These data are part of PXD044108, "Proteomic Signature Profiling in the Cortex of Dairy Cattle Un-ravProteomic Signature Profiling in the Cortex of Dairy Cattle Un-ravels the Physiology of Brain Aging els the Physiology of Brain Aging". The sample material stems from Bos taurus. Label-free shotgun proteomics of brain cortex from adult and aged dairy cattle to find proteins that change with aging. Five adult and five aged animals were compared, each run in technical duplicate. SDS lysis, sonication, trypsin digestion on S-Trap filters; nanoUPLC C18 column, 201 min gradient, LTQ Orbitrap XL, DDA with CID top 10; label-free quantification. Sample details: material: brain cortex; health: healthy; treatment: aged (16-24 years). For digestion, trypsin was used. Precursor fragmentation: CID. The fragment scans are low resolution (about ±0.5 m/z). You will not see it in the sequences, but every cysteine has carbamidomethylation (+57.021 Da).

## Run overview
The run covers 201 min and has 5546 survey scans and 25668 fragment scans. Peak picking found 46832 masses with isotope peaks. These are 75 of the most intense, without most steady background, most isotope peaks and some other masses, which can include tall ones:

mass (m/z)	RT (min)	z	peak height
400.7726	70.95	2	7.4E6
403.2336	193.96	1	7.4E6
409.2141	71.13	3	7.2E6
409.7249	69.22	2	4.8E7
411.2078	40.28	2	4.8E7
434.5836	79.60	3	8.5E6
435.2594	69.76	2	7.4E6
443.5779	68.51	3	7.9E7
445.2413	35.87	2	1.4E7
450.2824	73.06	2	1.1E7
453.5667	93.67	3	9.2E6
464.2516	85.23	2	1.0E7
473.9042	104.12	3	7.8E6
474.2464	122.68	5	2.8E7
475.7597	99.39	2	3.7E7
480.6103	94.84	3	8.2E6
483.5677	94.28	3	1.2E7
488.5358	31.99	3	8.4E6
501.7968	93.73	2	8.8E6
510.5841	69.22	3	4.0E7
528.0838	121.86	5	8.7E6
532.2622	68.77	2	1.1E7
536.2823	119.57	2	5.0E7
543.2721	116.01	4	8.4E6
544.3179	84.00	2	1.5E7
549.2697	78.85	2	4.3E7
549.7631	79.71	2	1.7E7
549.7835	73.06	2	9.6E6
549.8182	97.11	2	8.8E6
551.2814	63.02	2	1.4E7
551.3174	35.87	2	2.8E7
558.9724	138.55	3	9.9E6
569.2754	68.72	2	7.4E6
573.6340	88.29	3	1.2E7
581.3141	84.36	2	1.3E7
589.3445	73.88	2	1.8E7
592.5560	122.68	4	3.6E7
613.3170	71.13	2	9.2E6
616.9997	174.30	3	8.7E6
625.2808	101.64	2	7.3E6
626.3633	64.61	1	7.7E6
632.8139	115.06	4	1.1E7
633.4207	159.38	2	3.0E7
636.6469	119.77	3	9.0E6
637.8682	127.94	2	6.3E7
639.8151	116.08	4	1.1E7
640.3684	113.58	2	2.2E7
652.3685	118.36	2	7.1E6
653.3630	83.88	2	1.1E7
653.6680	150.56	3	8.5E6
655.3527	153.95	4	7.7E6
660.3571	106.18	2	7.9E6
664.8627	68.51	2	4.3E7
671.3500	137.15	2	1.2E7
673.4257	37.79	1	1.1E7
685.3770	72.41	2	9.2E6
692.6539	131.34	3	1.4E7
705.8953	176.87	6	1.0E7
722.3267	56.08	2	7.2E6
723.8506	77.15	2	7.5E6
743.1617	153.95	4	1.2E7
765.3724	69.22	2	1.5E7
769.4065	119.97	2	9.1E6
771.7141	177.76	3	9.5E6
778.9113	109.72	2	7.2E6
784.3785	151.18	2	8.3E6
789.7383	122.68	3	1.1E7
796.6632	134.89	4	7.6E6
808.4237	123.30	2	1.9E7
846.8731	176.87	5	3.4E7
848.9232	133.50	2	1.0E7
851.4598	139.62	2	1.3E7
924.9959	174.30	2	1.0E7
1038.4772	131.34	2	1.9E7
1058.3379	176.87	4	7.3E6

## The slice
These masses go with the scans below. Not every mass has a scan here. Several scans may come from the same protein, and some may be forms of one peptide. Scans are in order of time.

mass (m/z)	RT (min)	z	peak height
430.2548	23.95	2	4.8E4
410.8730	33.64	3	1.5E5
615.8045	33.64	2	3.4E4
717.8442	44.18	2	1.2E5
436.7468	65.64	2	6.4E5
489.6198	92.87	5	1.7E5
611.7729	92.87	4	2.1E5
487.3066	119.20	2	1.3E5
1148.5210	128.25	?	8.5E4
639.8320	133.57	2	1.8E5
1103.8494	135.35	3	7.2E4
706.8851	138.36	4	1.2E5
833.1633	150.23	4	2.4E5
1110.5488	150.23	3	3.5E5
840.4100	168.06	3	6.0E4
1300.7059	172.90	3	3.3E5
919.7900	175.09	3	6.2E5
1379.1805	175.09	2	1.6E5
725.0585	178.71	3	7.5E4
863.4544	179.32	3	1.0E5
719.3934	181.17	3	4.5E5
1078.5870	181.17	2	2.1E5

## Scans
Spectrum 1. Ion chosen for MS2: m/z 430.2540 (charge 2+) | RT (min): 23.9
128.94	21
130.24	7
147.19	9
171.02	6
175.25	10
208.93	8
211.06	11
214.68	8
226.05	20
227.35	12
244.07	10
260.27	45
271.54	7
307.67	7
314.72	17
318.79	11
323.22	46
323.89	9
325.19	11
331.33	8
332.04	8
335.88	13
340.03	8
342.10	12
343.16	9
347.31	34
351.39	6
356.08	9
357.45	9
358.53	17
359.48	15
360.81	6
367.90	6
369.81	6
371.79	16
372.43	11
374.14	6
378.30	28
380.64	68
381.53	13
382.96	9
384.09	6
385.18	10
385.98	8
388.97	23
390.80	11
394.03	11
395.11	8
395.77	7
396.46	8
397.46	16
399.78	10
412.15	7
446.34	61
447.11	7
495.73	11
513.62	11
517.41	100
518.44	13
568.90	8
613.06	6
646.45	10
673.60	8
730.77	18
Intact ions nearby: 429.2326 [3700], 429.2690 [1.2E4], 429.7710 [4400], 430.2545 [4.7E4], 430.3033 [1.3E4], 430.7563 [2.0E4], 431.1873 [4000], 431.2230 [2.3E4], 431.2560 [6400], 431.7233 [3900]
Top candidate: VDKAVTAR, 0.99
From: Ig-like domain-containing protein (A0A3Q1LPG0)
Ion assignments:
| m/z | ion |
|---|---|
| 517.41 | y5 |
| 380.64 | y7 2+ |
| 446.34 | y4 |
| 323.22 | y6 2+ |
| 347.31 | y3 |
| 518.44 | y5 isotope |
| 325.19 | b3-H2O |
| 175.25 | y1 |

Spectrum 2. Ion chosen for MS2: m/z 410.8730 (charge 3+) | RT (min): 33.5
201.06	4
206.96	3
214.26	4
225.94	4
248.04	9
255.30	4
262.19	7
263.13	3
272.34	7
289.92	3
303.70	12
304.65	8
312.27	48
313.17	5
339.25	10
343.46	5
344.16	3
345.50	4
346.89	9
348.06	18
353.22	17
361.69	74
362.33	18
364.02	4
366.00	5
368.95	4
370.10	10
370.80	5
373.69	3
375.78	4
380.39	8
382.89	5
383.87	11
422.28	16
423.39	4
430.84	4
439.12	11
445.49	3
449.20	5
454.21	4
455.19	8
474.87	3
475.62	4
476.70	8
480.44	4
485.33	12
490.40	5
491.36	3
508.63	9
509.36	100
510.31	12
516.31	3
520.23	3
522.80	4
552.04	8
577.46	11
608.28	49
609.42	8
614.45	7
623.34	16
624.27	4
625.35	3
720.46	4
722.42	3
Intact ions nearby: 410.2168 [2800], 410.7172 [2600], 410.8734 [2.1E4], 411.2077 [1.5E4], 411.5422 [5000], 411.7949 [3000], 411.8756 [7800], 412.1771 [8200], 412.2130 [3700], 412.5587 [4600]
Top candidate: GRPSPQVSCSR, 0.99
From: Intercellular adhesion molecule 5 (ICAM5, A0AAA9S660)
Ion assignments:
| m/z | ion |
|---|---|
| 509.36 | y4 or y9 2+ |
| 361.69 | b7 2+ |
| 608.28 | y5 |
| 312.27 | b6 2+ |
| 623.34 | b6 |
| 422.28 | y3 |
| 485.33 | b9 2+ |
| 248.04 | b5 2+ |
| 609.42 | y5 isotope |
| 262.19 | y2 |
| 624.27 | b6 isotope |
| 423.39 | y3 isotope |
| 214.26 | b2 |
| 722.42 | b7 |

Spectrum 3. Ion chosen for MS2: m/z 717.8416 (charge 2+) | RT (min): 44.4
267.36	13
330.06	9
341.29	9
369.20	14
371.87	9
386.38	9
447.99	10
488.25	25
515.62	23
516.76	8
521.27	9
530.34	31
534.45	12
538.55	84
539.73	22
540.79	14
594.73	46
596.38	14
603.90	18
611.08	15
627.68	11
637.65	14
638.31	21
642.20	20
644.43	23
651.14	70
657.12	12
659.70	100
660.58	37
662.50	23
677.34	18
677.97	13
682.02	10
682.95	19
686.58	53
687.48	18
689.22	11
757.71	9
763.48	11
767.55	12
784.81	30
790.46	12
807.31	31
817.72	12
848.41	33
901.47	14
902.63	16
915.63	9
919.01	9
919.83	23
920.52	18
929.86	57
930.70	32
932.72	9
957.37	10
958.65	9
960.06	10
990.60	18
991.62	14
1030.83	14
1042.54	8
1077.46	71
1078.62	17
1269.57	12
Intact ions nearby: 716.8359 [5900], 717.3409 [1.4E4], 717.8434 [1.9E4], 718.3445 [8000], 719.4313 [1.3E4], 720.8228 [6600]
Top candidate: RADTAEEEEKEK, 0.70; else DLQSAEKEEQEK selected as M+1, 0.15
Different peptides fit this precursor.
From: ADAM metallopeptidase with thrombospondin type 1 motif 8 (ADAMTS8, F1MP11), if the peptide is right
Ion assignments (first sequence):
| m/z | ion |
|---|---|
| 644.43 | b6 |
| 662.50 | y5 |
| 920.52 | y7 |
| 902.63 | b8 or y7-H2O |
| 386.38 | y3-H2O |

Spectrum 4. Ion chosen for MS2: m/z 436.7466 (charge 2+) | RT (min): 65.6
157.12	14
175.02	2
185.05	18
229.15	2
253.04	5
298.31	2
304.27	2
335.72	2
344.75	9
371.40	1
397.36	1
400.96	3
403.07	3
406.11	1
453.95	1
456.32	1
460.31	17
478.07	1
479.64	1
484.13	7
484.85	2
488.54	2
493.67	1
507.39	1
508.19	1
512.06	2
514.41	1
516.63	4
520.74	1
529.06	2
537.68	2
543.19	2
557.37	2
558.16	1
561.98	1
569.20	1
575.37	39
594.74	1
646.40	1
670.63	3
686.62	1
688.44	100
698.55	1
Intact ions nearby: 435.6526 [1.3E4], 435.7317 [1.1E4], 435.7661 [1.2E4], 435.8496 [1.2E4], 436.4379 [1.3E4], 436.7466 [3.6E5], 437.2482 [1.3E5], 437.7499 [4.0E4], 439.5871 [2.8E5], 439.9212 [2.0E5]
Top candidate: AIIDGVER, 0.99
From: Receptor-type tyrosine-protein phosphatase zeta (PTPRZ1, F1MGK5)
Ion assignments:
| m/z | ion |
|---|---|
| 688.44 | y6 |
| 575.37 | y5 |
| 185.05 | b2 |
| 460.31 | y4 |
| 157.12 | y1-H2O or a2 |
| 344.75 | y6 2+ |
| 335.72 | y6-H2O 2+ |
| 304.27 | y2 |

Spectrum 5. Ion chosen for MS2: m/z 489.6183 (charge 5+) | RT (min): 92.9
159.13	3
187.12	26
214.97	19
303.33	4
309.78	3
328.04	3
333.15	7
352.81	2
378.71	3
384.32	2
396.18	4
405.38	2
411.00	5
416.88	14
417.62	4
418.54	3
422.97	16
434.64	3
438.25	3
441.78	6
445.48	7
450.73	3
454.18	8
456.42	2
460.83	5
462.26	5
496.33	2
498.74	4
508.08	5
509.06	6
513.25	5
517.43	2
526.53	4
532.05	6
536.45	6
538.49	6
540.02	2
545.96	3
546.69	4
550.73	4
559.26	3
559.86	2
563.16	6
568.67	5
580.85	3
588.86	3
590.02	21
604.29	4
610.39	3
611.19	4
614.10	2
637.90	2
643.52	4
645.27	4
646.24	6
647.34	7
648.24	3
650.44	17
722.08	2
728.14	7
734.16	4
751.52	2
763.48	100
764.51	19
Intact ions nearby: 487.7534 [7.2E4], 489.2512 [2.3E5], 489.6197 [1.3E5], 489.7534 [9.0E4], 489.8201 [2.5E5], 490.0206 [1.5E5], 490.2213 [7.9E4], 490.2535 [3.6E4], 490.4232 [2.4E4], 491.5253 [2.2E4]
Top candidate: [Gln->pyro-Glu]-QFHLHWGSSDDHGSEHSVDGVK, 0.99
From: Carbonic anhydrase 3 (CA3, Q3SZX4)
Ion assignments:
| m/z | ion |
|---|---|
| 590.02 | b10 2+ |
| 422.97 | y12 3+ |
| 416.88 | b6 2+ |
| 604.29 | y6 |
| 396.18 | b3 |
| 159.13 | Imm-W |
| 517.43 | y5 |

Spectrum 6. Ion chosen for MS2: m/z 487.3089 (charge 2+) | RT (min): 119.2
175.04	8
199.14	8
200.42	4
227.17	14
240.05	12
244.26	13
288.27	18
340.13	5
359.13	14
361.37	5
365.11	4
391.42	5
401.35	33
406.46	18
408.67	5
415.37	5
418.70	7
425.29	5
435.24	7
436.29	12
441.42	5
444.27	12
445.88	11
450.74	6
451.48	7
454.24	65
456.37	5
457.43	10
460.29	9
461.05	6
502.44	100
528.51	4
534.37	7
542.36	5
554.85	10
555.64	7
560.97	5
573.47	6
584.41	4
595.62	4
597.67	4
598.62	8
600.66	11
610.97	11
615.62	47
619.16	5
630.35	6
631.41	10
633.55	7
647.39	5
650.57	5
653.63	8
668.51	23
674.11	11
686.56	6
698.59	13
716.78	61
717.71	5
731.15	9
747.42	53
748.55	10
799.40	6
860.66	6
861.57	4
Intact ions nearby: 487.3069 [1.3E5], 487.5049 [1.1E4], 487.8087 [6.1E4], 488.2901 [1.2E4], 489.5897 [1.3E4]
Top candidate: GSLTLTLLR, 0.99
From: Intercellular adhesion molecule 5 (ICAM5, A0AAA9S660)
Ion assignments:
| m/z | ion |
|---|---|
| 502.44 | y4 |
| 454.24 | b5-H2O |
| 716.78 | y6 |
| 615.62 | y5 |
| 401.35 | y3 |
| 668.51 | b7-H2O |
| 406.46 | y7-H2O 2+ |
| 288.27 | y2 |
| 359.13 | b4 or y6 2+ |
| 698.59 | y6-H2O |
| 240.05 | b3-H2O |
| 175.04 | y1 |
| 573.47 | b6 |
| 686.56 | b7 |
| 717.71 | y6 isotope |

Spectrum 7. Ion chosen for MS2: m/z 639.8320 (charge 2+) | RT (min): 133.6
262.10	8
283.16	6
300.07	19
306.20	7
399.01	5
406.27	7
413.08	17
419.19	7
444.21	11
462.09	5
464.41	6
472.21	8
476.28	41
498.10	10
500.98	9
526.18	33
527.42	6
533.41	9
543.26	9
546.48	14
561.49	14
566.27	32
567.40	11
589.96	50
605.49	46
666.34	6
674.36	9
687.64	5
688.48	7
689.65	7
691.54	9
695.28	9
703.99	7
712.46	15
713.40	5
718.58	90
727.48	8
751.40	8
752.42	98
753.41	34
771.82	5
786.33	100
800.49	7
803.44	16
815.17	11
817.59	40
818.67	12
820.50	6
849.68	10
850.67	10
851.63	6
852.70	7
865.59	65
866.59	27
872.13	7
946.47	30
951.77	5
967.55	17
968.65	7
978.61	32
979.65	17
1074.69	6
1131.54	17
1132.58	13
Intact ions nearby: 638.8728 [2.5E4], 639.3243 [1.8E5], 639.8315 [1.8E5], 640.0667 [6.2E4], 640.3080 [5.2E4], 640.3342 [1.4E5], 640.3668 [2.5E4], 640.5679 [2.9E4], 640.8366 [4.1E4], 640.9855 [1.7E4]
Top candidate: FGGAEVIEGLMR, 0.99
From: Intercellular adhesion molecule 5 (ICAM5, A0AAA9S660)
Ion assignments:
| m/z | ion |
|---|---|
| 718.58 | y6 |
| 605.49 | y5 |
| 476.28 | y4 |
| 817.59 | y7 |
| 566.27 | y11 2+ |
| 946.47 | y8 |
| 1131.54 | y11 |
| 803.44 | b8 |
| 561.49 | b6 |
| 1132.58 | y11 isotope |
| 818.67 | y7 isotope |
| 444.21 | b5-H2O |
| 543.26 | b6-H2O |
| 674.36 | b7 |
| 262.10 | b3 |
| 306.20 | y2 |
| 419.19 | y3 |
| 800.49 | y7-NH3 |
| 1074.69 | y10 |
| 462.09 | b5 |

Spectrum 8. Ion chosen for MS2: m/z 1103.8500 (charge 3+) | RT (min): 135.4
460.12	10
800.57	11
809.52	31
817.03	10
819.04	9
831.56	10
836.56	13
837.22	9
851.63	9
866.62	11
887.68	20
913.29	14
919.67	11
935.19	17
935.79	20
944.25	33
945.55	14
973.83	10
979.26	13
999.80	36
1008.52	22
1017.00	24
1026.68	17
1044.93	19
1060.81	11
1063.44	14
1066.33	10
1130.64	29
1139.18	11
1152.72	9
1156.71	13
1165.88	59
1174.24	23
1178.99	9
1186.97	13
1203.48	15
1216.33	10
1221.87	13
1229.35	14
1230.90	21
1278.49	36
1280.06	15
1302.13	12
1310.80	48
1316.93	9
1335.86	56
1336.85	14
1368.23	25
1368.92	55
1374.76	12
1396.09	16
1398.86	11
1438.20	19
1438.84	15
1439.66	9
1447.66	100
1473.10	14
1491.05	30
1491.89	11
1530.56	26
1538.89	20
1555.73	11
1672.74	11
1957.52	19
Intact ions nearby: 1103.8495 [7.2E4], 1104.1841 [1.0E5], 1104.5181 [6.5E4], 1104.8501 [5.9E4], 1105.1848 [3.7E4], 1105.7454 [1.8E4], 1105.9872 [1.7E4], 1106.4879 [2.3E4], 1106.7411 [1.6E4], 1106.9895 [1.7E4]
Top candidate: not identified

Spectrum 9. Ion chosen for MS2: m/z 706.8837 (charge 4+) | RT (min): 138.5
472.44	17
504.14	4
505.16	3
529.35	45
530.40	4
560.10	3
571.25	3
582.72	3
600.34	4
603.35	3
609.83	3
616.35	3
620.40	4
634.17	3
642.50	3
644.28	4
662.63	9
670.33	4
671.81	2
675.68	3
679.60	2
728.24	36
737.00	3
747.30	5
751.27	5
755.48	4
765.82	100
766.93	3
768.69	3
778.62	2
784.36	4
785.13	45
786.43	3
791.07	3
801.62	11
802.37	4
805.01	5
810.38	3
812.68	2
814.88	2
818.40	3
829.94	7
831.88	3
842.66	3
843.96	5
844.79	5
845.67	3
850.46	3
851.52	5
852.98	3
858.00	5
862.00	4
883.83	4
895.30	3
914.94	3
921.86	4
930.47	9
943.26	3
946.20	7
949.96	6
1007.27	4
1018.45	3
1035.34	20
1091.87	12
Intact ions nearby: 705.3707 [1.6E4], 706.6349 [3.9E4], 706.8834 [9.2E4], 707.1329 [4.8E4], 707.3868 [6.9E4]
Top candidate: GNPQPSVHCARPDGAAVLALGLLGPVTR selected as M+1, 0.50; else GN[Deamidated]PQPSVHCARPDGAAVLALGLLGPVTR, 0.30; else GNPQ[Deamidated]PSVHCARPDGAAVLALGLLGPVTR, 0.10
The 1 Da shift has two readings: isotope or deamidation.
From: Intercellular adhesion molecule 5 (ICAM5, A0AAA9S660)
Ion assignments (first sequence):
| m/z | ion |
|---|---|
| 765.82 | b23 3+ |
| 529.35 | y5 |
| 785.13 | b24 3+ |
| 728.24 | b22 3+ |
| 1035.34 | b21 2+ |
| 472.44 | y4 |
| 1091.87 | b22 2+ |
| 801.62 | y17-H2O 2+ |
| 755.48 | y7 |
| 530.40 | y5 isotope |
| 642.50 | y6 |

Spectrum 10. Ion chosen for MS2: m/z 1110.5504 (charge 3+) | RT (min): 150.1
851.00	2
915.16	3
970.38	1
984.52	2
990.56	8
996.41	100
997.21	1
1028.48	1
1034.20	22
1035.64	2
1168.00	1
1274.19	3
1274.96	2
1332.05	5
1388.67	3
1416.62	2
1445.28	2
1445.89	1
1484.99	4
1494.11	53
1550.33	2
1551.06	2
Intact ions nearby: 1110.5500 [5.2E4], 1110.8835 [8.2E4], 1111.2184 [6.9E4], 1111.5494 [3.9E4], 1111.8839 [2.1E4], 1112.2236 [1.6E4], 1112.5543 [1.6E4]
Top candidate: MVIPGGIDVNTYLQKPSQGMTAADDFFQGTK, 0.90
From: Dihydropyrimidinase-related protein 1 (CRMP1, A0AAA9TEG5)
Ion assignments:
| m/z | ion |
|---|---|
| 996.41 | b10 or y28 3+ |
| 1494.11 | y28 2+ |
| 1034.20 | y29 3+ |
| 1332.05 | y24 2+ |
| 1274.19 | y23 2+ |
| 1388.67 | y13 |
| 915.16 | y17 2+ |
| 1035.64 | y19 2+ |

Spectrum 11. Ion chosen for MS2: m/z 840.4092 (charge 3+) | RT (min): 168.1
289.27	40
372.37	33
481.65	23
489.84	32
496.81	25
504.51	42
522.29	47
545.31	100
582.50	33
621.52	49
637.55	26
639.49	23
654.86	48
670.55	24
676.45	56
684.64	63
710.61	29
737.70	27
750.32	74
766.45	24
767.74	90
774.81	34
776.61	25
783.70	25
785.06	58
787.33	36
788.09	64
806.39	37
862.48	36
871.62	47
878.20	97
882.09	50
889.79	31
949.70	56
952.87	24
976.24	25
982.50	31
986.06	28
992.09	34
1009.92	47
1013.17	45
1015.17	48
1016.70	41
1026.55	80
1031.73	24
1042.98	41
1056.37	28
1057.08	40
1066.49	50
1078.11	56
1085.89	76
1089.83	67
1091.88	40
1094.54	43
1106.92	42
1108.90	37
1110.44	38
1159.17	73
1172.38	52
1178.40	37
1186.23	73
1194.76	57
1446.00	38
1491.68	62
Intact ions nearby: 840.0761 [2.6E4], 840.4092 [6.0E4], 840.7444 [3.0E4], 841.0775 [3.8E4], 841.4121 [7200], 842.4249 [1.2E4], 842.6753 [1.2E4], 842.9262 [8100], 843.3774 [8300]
Top candidate: EHPASVECPSSPRGQRGAGGAGPEK selected as M+1, 0.70
From: Ladinin 1 (LAD1, A0A3S5ZP82), if the peptide is right
Ion assignments:
| m/z | ion |
|---|---|
| 750.32 | b7 |
| 1491.68 | b14 |
| 1078.11 | y22 2+ |
| 949.70 | y19 2+ |
| 522.29 | b5 |
| 1009.92 | b20 2+ |
| 1094.54 | b10 |
| 1042.98 | y21 2+ |
| 372.37 | y9 2+ |
| 952.87 | b18 2+ |

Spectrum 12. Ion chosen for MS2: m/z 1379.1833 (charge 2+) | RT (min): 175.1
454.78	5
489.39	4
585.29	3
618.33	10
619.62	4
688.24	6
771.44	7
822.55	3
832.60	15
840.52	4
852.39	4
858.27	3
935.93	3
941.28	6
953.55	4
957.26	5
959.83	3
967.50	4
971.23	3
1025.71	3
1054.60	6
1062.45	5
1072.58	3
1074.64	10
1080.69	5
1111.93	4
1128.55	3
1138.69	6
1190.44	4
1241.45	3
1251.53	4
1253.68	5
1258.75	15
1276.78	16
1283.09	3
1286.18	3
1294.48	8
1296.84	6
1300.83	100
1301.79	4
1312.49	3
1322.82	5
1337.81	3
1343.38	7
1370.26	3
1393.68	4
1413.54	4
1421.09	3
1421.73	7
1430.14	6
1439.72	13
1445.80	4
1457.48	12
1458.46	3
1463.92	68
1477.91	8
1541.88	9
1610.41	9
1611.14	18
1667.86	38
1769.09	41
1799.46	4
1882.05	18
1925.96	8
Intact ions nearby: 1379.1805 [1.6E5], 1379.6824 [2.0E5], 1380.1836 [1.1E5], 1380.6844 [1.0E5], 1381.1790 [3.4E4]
Top candidate: STLSLTCLITGFYPEEIDVEWQR, 0.99
From: Ig-like domain-containing protein (A0A3Q1LPG0)
Ion assignments:
| m/z | ion |
|---|---|
| 1300.83 | y10 |
| 1463.92 | y11 |
| 1769.09 | y14 |
| 1667.86 | y13 |
| 1611.14 | y12 |
| 1882.05 | y15 |
| 1276.78 | b12-H2O |
| 832.60 | y6 |
| 1439.72 | b13-H2O |
| 618.33 | y4 |
| 1074.64 | y8 |
| 1925.96 | b17 |
| 489.39 | y3 |
| 1301.79 | y10 isotope |
| 1445.80 | y11-H2O |
| 1370.26 | precursor-H2O 2+ |
| 585.29 | b6-H2O |
| 1128.55 | y18 2+ |
| 1072.58 | b10-H2O |

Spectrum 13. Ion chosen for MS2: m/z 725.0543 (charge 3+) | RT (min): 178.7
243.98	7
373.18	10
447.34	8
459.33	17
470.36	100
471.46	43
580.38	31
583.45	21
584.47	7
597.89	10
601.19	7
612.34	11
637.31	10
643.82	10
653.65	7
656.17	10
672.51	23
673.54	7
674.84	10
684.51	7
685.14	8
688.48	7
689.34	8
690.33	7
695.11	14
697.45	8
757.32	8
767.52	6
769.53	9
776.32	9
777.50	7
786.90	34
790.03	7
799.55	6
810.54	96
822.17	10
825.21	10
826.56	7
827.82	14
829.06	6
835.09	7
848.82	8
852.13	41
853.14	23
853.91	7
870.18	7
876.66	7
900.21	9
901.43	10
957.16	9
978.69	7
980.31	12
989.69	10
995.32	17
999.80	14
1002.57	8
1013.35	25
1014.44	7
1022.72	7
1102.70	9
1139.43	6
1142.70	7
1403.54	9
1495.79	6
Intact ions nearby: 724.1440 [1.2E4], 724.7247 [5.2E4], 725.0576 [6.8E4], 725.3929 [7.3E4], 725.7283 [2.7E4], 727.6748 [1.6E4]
Top candidate: TLWTVLDAIDQ[Deamidated]M[Oxidation]WLPVVR, 0.70; else TLWTVLDAIDQM[Oxidation]WLPVVR selected as M+1, 0.20
The 1 Da shift has two readings: isotope or deamidation.
From: Phosphoglycerate mutase 1 (PGAM1, Q3SZ62)
Ion assignments (first sequence):
| m/z | ion |
|---|---|
| 470.36 | y4 |
| 471.46 | y4 isotope |
| 852.13 | b14 2+ |
| 786.90 | y13 2+ |
| 580.38 | y9 2+ |
| 1013.35 | b9 |
| 583.45 | y5 |
| 980.31 | y16 2+ |
| 637.31 | y10 2+ |
| 373.18 | y3 or a3 |
| 901.43 | b15 2+ |
| 769.53 | y6 |
| 1014.44 | b9 isotope |
| 584.47 | y5 isotope |
| 601.19 | b5 |

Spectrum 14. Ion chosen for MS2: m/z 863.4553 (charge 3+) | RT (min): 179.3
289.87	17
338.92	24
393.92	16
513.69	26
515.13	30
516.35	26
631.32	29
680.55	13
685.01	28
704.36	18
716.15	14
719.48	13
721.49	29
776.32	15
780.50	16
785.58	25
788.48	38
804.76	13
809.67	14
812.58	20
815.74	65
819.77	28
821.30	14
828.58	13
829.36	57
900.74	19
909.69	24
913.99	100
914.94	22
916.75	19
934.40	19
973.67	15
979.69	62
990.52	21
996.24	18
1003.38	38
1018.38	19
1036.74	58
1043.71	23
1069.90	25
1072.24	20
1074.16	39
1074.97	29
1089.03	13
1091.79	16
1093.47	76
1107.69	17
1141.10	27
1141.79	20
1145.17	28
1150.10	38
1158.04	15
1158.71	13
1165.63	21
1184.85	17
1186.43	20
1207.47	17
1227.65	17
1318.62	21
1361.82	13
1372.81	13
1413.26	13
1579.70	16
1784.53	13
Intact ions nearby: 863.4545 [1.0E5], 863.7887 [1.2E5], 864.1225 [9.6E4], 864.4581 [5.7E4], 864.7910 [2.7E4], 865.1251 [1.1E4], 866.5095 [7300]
Top candidate: SVLLCGVETQACILQTALDLLDR, 0.98
From: Isochorismatase domain-containing protein 2 (ISOC2, Q32KX0)
Ion assignments:
| m/z | ion |
|---|---|
| 913.99 | b17-H2O 2+ |
| 1093.47 | b20 2+ |
| 815.74 | y14 2+ or y7 |
| 979.69 | b18 2+ |
| 1036.74 | b19 2+ |
| 1150.10 | b21 2+ |
| 631.32 | y5 |
| 1145.17 | y20 2+ |
| 1141.10 | b21-H2O 2+ |
| 1318.62 | b12 |
| 916.75 | y8 |
| 716.15 | y12 2+ |
| 1158.71 | b11 |
| 1089.03 | y19 2+ |

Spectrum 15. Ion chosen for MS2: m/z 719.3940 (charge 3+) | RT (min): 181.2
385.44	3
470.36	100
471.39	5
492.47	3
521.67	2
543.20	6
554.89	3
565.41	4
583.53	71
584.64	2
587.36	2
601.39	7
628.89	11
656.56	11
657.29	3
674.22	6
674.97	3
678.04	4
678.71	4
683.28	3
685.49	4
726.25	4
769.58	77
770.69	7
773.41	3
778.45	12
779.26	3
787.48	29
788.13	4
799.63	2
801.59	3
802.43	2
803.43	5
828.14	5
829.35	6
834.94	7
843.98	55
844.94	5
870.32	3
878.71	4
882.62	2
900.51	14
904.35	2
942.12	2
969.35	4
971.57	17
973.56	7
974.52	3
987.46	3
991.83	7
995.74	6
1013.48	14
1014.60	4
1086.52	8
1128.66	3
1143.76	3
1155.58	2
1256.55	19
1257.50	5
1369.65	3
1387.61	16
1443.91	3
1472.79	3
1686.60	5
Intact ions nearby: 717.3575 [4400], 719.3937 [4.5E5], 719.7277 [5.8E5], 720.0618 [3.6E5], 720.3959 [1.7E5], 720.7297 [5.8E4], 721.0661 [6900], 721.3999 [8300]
Top candidate: TLWTVLDAIDQMWLPVVR, 0.99
From: Phosphoglycerate mutase 1 (PGAM1, Q3SZ62)
Ion assignments:
| m/z | ion |
|---|---|
| 470.36 | y4 |
| 769.58 | y6 |
| 583.53 | y5 |
| 843.98 | b14 2+ |
| 787.48 | b13 2+ |
| 1256.55 | y10 or b11 |
| 971.57 | y16 2+ |
| 1387.61 | b12 |
| 1013.48 | b9 |
| 900.51 | y7 or b8 |
| 778.45 | y13 2+ or b13-H2O 2+ |
| 628.89 | y10 2+ or b11 2+ |
| 601.39 | b5 |
| 834.94 | b14-H2O 2+ |
| 770.69 | y6 isotope |
| 829.35 | b7 |
| 471.39 | y4 isotope |
| 828.14 | y14 2+ |
| 878.71 | y15 2+ |
| 1014.60 | b9 isotope |
| 1143.76 | y9 |
| 1369.65 | b12-H2O |
| 1128.66 | b10 |
| 584.64 | y5 isotope |
| 942.12 | b16 2+ |

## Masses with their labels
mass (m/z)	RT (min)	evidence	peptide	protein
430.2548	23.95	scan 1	VDKAVTAR	Ig-like domain-containing protein (A0A3Q1LPG0)
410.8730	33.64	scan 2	GRPSPQVSCSR	ICAM5
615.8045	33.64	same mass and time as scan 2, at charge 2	GRPSPQVSCSR	ICAM5
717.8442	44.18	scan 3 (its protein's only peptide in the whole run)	RADTAEEEEKEK (uncertain)	ADAMTS8, if the peptide is right (rests on one peptide)
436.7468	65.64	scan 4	AIIDGVER	PTPRZ1
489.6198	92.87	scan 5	[Gln->pyro-Glu]-QFHLHWGSSDDHGSEHSVDGVK	CA3
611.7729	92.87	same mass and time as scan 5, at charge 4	[Gln->pyro-Glu]-QFHLHWGSSDDHGSEHSVDGVK	CA3
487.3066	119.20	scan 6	GSLTLTLLR	ICAM5
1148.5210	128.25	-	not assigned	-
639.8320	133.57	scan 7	FGGAEVIEGLMR	ICAM5
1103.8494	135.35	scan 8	not assigned	-
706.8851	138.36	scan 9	GNPQPSVHCARPDGAAVLALGLLGPVTR selected as M+1 (uncertain)	ICAM5
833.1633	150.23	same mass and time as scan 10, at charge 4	MVIPGGIDVNTYLQKPSQGMTAADDFFQGTK	CRMP1
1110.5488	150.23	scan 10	MVIPGGIDVNTYLQKPSQGMTAADDFFQGTK	CRMP1
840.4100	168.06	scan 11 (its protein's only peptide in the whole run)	EHPASVECPSSPRGQRGAGGAGPEK selected as M+1 (uncertain)	LAD1, if the peptide is right (rests on one peptide)
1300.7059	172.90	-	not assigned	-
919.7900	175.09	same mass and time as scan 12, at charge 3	STLSLTCLITGFYPEEIDVEWQR	Ig-like domain-containing protein (A0A3Q1LPG0)
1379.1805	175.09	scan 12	STLSLTCLITGFYPEEIDVEWQR	Ig-like domain-containing protein (A0A3Q1LPG0)
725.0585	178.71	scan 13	TLWTVLDAIDQ[Deamidated]M[Oxidation]WLPVVR (uncertain)	PGAM1
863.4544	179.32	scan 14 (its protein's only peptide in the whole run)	SVLLCGVETQACILQTALDLLDR	ISOC2 (rests on one peptide)
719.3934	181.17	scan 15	TLWTVLDAIDQMWLPVVR	PGAM1
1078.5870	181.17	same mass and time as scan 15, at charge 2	TLWTVLDAIDQMWLPVVR	PGAM1

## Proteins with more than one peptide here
- Scans 1 and 12: 2 peptides of Ig-like domain-containing protein (A0A3Q1LPG0). These scans cover residues 95-102 and 265-287 of its 423 residues.
- Scans 2, 6, 7 and 9: 4 peptides of Intercellular adhesion molecule 5 (ICAM5, A0AAA9S660). These scans cover residues 213-221, 497-524, 591-602 and 755-765 of its 984 residues.